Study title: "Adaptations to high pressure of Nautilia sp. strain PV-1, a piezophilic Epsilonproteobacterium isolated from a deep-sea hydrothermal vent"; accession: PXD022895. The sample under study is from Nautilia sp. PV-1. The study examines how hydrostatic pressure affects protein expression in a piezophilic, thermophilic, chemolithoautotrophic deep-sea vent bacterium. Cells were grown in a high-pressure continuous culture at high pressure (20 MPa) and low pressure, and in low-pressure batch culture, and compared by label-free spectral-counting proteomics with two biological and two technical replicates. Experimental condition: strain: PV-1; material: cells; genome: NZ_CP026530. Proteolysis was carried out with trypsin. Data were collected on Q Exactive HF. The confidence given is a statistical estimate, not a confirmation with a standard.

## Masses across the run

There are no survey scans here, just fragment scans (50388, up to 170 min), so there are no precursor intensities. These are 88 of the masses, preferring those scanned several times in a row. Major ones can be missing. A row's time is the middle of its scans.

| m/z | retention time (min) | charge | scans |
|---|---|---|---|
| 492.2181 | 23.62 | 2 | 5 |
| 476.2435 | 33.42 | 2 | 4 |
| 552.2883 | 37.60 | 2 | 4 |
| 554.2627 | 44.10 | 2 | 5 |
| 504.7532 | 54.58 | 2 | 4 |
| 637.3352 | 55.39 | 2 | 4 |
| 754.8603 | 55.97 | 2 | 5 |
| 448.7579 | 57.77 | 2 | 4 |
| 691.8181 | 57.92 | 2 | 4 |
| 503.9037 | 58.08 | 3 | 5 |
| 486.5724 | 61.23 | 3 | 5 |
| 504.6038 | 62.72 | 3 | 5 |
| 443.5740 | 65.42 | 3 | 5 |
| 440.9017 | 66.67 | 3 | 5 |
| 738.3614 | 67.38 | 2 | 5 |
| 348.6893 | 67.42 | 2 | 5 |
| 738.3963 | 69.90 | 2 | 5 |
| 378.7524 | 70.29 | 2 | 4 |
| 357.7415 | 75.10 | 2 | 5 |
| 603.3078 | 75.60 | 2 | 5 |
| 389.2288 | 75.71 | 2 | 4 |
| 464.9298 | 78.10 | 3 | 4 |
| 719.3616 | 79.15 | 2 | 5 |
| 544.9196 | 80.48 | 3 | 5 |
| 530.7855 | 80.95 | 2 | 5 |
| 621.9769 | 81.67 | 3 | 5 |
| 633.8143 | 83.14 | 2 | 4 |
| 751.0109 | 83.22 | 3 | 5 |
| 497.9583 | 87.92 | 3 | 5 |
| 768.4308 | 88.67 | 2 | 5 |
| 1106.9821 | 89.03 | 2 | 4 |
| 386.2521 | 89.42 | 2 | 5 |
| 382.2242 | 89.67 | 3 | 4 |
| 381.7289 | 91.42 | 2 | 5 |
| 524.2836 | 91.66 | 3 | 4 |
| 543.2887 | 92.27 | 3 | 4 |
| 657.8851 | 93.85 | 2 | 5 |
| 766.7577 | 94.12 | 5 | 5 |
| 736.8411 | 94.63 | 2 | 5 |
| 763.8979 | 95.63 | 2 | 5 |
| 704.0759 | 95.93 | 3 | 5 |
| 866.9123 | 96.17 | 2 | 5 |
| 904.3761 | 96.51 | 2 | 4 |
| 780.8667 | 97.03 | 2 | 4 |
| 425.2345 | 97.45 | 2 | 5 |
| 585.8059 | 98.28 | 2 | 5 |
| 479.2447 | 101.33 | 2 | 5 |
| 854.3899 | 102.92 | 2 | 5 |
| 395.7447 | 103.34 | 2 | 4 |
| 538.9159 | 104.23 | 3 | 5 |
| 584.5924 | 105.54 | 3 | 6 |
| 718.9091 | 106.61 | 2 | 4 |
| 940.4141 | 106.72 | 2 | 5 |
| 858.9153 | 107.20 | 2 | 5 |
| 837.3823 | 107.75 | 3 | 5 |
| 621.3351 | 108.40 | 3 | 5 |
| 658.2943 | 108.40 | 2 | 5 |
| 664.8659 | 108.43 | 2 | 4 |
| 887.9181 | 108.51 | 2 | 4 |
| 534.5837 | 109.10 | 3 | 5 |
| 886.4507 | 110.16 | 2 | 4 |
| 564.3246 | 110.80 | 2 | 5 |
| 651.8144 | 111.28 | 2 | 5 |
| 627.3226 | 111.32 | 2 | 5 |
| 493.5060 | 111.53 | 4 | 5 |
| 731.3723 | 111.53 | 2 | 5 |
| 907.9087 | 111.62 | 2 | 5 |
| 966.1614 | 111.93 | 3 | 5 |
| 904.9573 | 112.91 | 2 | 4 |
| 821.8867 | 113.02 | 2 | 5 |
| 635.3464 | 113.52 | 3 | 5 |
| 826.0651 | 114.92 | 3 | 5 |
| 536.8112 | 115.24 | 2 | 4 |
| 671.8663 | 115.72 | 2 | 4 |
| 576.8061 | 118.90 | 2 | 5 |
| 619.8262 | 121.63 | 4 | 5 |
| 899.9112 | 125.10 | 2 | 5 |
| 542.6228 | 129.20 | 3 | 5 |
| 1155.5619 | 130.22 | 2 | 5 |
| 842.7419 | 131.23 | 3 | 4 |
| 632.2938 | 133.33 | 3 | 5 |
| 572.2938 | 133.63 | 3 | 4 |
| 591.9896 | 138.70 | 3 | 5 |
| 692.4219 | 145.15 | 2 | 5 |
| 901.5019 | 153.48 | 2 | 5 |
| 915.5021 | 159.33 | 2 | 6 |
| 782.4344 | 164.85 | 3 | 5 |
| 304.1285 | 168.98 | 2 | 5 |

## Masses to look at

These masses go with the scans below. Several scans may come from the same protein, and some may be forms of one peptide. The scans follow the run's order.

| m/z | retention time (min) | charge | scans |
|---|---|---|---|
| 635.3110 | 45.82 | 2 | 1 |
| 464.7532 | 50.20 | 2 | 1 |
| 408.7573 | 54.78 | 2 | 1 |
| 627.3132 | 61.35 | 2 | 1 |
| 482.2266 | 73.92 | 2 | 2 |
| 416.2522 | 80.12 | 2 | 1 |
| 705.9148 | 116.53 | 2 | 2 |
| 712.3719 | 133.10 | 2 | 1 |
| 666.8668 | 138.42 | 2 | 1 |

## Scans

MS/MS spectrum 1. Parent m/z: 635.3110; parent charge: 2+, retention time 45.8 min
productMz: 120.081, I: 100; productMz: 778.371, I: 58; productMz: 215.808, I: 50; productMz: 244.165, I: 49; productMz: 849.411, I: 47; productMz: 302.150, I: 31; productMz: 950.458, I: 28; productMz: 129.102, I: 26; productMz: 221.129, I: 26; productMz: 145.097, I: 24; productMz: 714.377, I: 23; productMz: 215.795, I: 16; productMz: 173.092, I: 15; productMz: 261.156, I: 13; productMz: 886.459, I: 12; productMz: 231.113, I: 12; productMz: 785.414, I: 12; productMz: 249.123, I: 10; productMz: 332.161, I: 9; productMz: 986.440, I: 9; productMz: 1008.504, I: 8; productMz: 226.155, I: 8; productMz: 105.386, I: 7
Potential peptides: {"ATFTAGTM[+15.9949]TGAPK": "90%"}
Ion assignments:
* 120.08 = immonium F
* 778.37 = y8
* 244.17 = y2
* 849.41 = y9
* 302.15 = b3-H2O
* 950.46 = y10
* 129.10 = y1-H2O
* 221.13 = int TF-CO
* 145.10 = a2
* 714.38 = y8-CH4SO
* 173.09 = b2
* 886.46 = y10-CH4SO
* 231.11 = int TF-H2O
* 785.41 = y9-CH4SO
* 249.12 = int TF
* 226.16 = y2-H2O

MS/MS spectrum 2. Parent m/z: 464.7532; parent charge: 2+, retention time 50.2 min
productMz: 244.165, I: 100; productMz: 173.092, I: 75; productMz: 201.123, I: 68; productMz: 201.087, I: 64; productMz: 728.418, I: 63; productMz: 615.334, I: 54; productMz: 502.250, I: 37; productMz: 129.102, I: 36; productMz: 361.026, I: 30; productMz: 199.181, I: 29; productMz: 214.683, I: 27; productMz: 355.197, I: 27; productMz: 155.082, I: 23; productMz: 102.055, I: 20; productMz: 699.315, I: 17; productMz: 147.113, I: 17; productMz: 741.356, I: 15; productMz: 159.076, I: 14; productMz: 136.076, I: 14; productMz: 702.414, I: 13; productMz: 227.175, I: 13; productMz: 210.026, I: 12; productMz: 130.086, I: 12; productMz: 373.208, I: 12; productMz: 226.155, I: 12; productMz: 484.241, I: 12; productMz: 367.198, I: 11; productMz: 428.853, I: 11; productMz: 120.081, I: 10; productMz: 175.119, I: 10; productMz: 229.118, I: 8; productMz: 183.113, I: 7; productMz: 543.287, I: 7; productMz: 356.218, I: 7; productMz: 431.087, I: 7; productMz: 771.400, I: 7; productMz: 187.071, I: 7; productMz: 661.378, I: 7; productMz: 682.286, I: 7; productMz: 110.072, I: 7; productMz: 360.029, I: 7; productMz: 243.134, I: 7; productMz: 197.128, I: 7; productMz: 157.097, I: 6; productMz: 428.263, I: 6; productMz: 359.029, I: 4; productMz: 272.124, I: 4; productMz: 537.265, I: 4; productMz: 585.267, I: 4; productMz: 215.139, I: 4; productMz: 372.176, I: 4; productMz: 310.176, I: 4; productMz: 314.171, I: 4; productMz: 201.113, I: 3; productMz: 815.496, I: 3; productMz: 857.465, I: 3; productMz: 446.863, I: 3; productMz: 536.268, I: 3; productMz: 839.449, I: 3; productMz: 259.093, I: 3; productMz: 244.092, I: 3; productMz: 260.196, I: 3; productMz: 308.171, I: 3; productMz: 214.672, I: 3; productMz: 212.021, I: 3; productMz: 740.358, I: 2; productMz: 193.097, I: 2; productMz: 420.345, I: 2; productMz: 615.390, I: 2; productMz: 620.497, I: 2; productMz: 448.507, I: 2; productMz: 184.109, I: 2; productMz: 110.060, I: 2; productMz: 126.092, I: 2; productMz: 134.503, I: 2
Potential peptides: {"AQ[+0.9840]ILEEPK": "99%"}
Ion assignments:
* 244.17 = y2
* 173.09 = a2
* 201.09 = b2
* 728.42 = y6
* 615.33 = y5
* 502.25 = y4
* 129.10 = y1-H2O
* 199.18 = int IL-CO
* 355.20 = y3-H2O
* 102.06 = immonium E
* 147.11 = y1
* 227.18 = int IL
* 130.09 = y1-NH3
* 373.21 = y3
* 226.16 = y2-H2O
* 484.24 = y4-H2O
* 356.22 = int Q[+0.9840]IL
* 243.13 = int Q[+0.9840]I
* 215.14 = int Q[+0.9840]I-CO
* 372.18 = int LEE
* 314.17 = b3
* 857.47 = y7
* 839.45 = y7-H2O
* 259.09 = int EE
* 308.17 = y5++

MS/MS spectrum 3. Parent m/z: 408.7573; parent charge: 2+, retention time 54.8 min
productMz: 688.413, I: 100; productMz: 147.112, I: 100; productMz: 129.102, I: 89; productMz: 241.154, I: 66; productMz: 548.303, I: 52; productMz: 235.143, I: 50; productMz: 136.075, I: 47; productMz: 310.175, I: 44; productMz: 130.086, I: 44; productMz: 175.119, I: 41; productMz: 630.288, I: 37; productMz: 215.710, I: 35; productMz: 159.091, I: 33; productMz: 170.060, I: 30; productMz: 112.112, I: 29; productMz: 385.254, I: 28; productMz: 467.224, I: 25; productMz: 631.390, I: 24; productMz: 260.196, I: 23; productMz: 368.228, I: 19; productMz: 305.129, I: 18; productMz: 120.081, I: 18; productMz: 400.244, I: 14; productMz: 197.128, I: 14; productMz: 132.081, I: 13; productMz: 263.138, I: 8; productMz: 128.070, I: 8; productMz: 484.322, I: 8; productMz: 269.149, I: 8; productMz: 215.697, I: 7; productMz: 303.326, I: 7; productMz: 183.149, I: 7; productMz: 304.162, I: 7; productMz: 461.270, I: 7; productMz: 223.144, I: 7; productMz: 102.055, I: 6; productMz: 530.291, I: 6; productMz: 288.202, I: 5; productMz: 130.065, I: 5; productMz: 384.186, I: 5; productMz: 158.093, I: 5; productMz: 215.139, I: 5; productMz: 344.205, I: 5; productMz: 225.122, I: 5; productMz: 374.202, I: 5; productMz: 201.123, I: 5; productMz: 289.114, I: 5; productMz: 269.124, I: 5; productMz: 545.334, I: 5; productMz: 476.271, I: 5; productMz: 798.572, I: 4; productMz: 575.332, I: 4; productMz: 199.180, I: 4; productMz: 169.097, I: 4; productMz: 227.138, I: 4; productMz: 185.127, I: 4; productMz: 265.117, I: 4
Potential peptides: {"KGFVPLR": "98%"}
Ion assignments:
* 688.41 = y6
* 175.12 = y1
* 385.25 = y3
* 631.39 = y5
* 368.23 = y3-NH3
* 120.08 = immonium F
* 400.24 = parent-NH3++
* 484.32 = y4
* 304.16 = int GFV
* 288.20 = y2
* 158.09 = y1-NH3
* 169.10 = b2-NH3

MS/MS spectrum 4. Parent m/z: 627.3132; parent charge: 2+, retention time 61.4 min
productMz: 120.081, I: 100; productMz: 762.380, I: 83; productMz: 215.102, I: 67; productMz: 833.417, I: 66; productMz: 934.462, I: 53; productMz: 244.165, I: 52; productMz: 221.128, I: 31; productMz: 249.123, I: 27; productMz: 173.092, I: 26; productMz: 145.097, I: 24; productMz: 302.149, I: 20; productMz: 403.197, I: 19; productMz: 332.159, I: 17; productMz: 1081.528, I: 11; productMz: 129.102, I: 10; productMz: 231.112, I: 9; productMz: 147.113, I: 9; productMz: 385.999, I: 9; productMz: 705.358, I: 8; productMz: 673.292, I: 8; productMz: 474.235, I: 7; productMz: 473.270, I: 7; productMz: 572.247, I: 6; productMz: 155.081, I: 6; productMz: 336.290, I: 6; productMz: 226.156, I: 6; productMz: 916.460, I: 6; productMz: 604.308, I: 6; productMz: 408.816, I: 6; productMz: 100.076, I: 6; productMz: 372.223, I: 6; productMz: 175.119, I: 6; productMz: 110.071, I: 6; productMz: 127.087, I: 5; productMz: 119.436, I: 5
Compared with scan 1, the neutral mass is about 16.00 Da lighter. Recurring here: that scan's b2 and y2. Shifted by that mass: scan 1's y8 to 762.38, y9 to 833.42, y10 to 934.46.
Potential peptides: {"ATFTAGTMTGAPK": "99%"}
Ion assignments:
* 120.08 = immonium F
* 762.38 = y8
* 833.42 = y9
* 934.46 = y10
* 244.17 = y2
* 221.13 = int TF-CO
* 249.12 = int TF
* 173.09 = b2
* 145.10 = a2
* 302.15 = b3-H2O
* 403.20 = b4-H2O
* 1081.53 = y11
* 129.10 = y1-H2O
* 231.11 = int TF-H2O
* 147.11 = y1
* 705.36 = y7
* 474.24 = b5-H2O
* 473.27 = y5
* 155.08 = b2-H2O
* 226.16 = y2-H2O
* 916.46 = y10-H2O
* 604.31 = y6
* 372.22 = y4

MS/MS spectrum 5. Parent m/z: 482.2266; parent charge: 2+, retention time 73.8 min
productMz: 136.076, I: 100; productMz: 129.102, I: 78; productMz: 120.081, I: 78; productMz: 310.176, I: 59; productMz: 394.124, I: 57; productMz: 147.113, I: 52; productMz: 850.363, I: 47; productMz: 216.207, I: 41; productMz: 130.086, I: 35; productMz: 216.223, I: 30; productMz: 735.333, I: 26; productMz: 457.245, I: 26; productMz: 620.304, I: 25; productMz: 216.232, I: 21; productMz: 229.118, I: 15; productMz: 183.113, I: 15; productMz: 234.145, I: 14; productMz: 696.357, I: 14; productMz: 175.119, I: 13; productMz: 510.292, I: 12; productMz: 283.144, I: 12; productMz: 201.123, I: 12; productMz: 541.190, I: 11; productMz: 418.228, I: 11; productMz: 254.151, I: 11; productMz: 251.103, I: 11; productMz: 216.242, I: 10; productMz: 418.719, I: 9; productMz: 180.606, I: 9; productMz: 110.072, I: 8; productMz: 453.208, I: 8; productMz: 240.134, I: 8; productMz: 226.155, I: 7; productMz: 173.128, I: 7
Potential peptides: {"IDFDYYK": "60%"}
Ion assignments:
* 136.08 = immonium Y
* 129.10 = y1-H2O
* 120.08 = immonium F
* 310.18 = y2
* 147.11 = y1
* 850.36 = y6
* 130.09 = y1-NH3
* 735.33 = y5
* 229.12 = b2
* 201.12 = a2
* 541.19 = int DFDY

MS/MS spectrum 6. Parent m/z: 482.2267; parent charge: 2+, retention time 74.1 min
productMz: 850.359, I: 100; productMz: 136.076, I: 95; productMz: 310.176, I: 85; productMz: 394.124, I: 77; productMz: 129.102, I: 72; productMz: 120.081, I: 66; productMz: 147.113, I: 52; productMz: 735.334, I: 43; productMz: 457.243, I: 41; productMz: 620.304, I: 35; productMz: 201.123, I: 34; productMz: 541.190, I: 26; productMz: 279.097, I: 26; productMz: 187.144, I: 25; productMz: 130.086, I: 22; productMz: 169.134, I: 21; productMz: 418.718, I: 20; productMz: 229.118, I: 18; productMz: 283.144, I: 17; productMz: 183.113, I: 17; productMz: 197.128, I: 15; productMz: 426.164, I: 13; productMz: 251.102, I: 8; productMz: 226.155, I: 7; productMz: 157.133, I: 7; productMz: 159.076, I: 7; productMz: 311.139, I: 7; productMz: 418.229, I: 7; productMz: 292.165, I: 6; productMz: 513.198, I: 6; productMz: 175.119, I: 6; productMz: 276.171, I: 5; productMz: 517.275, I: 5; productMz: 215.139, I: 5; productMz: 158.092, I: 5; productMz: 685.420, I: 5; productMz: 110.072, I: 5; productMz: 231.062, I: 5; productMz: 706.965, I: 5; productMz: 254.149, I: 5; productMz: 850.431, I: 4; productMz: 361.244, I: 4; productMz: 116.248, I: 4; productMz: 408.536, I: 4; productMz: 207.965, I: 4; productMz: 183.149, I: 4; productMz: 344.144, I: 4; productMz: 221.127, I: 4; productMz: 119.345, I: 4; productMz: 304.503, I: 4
Potential peptides: {"IDFDYYK": "45%"}
Ion assignments:
* 850.36 = y6
* 136.08 = immonium Y
* 310.18 = y2
* 129.10 = y1-H2O
* 120.08 = immonium F
* 147.11 = y1
* 735.33 = y5
* 201.12 = a2
* 541.19 = int DFDY
* 279.10 = int DY
* 130.09 = y1-NH3
* 229.12 = b2
* 426.16 = int FDY
* 251.10 = int DY-CO
* 292.17 = y2-H2O

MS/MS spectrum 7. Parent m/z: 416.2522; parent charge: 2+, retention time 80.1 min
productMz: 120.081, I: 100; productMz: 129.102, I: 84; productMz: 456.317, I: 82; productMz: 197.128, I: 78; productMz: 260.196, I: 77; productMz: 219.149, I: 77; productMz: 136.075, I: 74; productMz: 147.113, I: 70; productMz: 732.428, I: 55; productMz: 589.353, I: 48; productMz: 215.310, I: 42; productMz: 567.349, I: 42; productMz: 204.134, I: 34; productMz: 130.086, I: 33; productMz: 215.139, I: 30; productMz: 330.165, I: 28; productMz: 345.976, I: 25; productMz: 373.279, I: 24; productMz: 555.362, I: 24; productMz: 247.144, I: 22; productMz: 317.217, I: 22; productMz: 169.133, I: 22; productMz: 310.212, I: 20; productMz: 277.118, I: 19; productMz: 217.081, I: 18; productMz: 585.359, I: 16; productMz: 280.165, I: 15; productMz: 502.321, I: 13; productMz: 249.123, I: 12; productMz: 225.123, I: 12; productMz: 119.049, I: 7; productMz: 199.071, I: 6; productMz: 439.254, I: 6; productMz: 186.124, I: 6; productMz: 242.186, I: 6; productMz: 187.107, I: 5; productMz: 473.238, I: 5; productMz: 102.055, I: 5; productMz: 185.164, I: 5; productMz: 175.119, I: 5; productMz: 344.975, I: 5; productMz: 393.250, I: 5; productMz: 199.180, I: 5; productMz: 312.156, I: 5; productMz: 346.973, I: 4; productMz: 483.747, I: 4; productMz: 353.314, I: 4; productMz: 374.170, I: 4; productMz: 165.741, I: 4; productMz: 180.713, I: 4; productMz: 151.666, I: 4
Potential peptides: {"VFEPVLK": "98%"}
Ion assignments:
* 120.08 = immonium F
* 129.10 = y1-H2O
* 456.32 = y4
* 197.13 = int PV
* 260.20 = y2
* 219.15 = a2
* 147.11 = y1
* 732.43 = y6
* 567.35 = y5-H2O
* 130.09 = y1-NH3
* 247.14 = b2
* 169.13 = int PV-CO
* 310.21 = int PVL
* 277.12 = int FE
* 585.36 = y5
* 249.12 = int FE-CO
* 439.25 = int EPVL
* 242.19 = y2-H2O
* 473.24 = b4
* 102.06 = immonium E
* 374.17 = int FEP

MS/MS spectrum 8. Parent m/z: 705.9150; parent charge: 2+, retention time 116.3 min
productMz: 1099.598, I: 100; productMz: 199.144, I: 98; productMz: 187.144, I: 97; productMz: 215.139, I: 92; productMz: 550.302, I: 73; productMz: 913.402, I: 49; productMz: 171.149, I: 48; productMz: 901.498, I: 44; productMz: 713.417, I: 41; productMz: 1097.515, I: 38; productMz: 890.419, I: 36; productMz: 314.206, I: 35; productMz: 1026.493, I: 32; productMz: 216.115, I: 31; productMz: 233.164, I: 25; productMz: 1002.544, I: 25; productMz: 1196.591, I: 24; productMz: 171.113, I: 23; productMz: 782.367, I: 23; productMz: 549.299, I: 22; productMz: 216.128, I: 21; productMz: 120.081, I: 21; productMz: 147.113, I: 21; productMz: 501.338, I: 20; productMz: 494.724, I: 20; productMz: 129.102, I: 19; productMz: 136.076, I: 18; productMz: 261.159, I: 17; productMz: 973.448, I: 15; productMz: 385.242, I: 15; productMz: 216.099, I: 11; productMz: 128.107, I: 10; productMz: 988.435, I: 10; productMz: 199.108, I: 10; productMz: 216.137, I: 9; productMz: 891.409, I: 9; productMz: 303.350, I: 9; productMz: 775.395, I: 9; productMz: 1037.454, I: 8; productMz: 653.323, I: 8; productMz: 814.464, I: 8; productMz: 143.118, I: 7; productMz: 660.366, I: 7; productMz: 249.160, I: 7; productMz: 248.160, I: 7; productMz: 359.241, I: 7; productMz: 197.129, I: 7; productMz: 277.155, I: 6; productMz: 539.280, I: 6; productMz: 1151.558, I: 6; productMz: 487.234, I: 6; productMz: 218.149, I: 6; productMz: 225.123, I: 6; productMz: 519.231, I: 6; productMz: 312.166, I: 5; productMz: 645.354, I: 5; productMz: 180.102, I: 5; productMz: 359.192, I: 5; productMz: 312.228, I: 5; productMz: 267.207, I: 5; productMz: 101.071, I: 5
Potential peptides: {"VVIPTSTPDGLLAK": "99%"}
Ion assignments:
* 1099.60 = y11
* 199.14 = b2
* 550.30 = y11++
* 171.15 = a2
* 901.50 = y9
* 713.42 = y7
* 314.21 = y3-NH3
* 1002.54 = y10
* 147.11 = y1
* 501.34 = y5
* 129.10 = y1-H2O
* 814.46 = y8
* 218.15 = y2
* 312.23 = b3

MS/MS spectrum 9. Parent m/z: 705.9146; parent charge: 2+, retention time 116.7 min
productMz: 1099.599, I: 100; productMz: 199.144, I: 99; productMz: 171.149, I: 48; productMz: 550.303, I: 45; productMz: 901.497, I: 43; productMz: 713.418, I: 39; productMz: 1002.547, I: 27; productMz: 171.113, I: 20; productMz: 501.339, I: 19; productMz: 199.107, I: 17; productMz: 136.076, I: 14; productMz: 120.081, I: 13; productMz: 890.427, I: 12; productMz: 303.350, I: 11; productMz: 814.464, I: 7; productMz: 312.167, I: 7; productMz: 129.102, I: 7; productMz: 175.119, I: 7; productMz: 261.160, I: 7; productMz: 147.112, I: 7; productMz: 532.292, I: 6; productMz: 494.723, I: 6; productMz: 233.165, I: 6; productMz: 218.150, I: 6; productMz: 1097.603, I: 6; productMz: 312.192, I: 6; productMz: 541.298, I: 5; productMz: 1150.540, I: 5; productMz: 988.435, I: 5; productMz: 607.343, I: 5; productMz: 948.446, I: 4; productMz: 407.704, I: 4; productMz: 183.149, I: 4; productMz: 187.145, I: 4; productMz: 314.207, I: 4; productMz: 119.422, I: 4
Same precursor as scan 8 and at about the same time. Recurring here: scan 8's y2, y5, y7, y8, y9, y10, y11 and y11++.
Potential peptides: {"VVIPTSTPDGLLAK": "99%"}
Ion assignments:
* 1099.60 = y11
* 199.14 = b2
* 171.15 = a2
* 550.30 = y11++
* 901.50 = y9
* 713.42 = y7
* 1002.55 = y10
* 171.11 = int GL
* 501.34 = y5
* 199.11 = int PT
* 814.46 = y8
* 129.10 = y1-H2O
* 147.11 = y1
* 218.15 = y2
* 312.19 = int IPT
* 541.30 = y11-H2O++
* 314.21 = y3-NH3

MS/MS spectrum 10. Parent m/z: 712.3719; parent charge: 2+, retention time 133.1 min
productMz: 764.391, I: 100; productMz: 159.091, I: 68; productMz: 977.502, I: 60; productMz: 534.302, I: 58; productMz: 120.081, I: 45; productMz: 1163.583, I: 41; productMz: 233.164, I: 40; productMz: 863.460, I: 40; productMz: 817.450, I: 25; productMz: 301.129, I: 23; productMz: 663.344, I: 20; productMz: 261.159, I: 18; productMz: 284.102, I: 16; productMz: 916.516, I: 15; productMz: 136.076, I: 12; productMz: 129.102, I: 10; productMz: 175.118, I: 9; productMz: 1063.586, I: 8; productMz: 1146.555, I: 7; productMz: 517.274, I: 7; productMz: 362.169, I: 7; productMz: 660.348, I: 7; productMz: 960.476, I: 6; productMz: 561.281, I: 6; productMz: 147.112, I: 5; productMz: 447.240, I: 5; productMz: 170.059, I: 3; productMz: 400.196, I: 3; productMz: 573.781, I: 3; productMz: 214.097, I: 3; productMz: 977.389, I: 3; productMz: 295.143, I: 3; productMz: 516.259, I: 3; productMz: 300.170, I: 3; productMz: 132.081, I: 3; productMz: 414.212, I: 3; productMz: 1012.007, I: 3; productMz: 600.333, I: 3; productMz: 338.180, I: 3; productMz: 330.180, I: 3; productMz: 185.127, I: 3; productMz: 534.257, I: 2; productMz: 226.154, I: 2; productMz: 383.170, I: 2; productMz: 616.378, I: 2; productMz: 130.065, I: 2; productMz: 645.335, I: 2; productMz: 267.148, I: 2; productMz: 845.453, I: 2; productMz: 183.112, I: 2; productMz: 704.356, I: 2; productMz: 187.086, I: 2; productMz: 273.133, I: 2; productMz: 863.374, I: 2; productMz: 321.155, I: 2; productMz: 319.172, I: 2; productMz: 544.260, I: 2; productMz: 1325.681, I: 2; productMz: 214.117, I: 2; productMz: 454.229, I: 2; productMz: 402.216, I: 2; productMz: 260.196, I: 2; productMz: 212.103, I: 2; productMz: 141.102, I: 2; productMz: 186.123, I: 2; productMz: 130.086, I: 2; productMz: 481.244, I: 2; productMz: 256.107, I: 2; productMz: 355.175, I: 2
Potential peptides: {"FLWNVTEPVYR": "99%"}
Ion assignments:
* 764.39 = y6
* 159.09 = immonium W
* 977.50 = y8
* 534.30 = y4
* 120.08 = immonium F
* 1163.58 = y9
* 233.16 = a2
* 863.46 = y7
* 301.13 = int WN
* 663.34 = y5
* 261.16 = b2
* 136.08 = immonium Y
* 175.12 = y1
* 1146.56 = y9-NH3
* 517.27 = y4-NH3
* 660.35 = b5
* 960.48 = y8-NH3
* 561.28 = b4
* 447.24 = b3
* 400.20 = int WNV
* 573.78 = y9-NH3++
* 300.17 = int LW
* 414.21 = int LWN
* 338.18 = y2
* 645.34 = y5-H2O
* 845.45 = y7-H2O
* 273.13 = int WN-CO
* 321.16 = y2-NH3
* 544.26 = b4-NH3
* 214.12 = int NV
* 186.12 = int NV-CO
Likely co-fragmented peptide: VDFFVSNAIISGR, charge 2, m/z 712.88; its peaks: y3 319.17, b3 362.17, y6 616.38, y8 817.45, y9 916.52, y10 1063.59, y12 1325.68

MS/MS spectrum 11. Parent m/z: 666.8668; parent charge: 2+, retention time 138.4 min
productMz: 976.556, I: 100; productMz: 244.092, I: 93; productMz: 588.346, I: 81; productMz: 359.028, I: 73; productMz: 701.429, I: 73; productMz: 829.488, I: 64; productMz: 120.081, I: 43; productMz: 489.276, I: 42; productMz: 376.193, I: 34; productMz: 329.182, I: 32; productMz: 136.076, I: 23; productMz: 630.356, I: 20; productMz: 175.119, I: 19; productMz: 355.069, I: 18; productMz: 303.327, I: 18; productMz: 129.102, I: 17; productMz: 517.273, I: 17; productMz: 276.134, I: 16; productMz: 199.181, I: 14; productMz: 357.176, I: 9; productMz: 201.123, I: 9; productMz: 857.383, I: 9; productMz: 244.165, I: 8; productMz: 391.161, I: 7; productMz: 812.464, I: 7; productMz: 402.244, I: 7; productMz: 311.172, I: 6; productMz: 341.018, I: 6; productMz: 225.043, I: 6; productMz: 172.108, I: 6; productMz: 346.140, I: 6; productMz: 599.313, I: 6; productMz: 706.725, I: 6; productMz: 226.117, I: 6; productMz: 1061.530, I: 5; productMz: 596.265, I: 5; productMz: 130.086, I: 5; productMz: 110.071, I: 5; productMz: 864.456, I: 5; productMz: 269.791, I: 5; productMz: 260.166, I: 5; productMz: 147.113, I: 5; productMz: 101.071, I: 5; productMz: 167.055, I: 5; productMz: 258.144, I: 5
Potential peptides: {"AGDIFQIVLSNR": "99%"}
Ion assignments:
* 976.56 = y8
* 244.09 = b3
* 588.35 = y5
* 701.43 = y6
* 829.49 = y7
* 120.08 = immonium F
* 489.28 = y4
* 376.19 = y3
* 329.18 = a4
* 175.12 = y1
* 276.13 = int FQ
* 357.18 = b4
* 201.12 = int LS
* 812.46 = y7-NH3
* 101.07 = a2

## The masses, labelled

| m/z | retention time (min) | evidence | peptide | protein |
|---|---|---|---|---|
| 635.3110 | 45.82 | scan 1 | ATFTAGTM[+15.9949]TGAPK | Anthranilate synthase component 1 (B9L9J6) |
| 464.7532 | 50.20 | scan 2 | AQ[+0.9840]ILEEPK | Anthranilate synthase component 1 (B9L9J6) |
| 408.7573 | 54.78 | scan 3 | KGFVPLR | apt |
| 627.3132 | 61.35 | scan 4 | ATFTAGTMTGAPK | Anthranilate synthase component 1 (B9L9J6) |
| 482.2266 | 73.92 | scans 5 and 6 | IDFDYYK (uncertain) | Anthranilate synthase component 1 (B9L9J6), if the peptide is right |
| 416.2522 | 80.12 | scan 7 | VFEPVLK | Anthranilate synthase component 1 (B9L9J6) |
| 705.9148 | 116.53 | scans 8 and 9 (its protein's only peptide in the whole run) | VVIPTSTPDGLLAK | Dinitrogenase iron-molybdenum cofactor (B9L879) (rests on one peptide) |
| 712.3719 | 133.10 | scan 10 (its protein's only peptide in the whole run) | FLWNVTEPVYR | Yggt family protein (B9L8W2) (rests on one peptide) |
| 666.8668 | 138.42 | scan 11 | AGDIFQIVLSNR | Anthranilate synthase component 1 (B9L9J6) |

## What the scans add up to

- Scans 1, 2, 4, 7 and 11: 4 peptides of Anthranilate synthase component 1 (NAMH_0901, B9L9J6, Nautilia profundicola). These scans cover residues 118-124, 189-196, 217-228 and 371-383 of its 465 residues. Scans 5 and 6 may belong here too.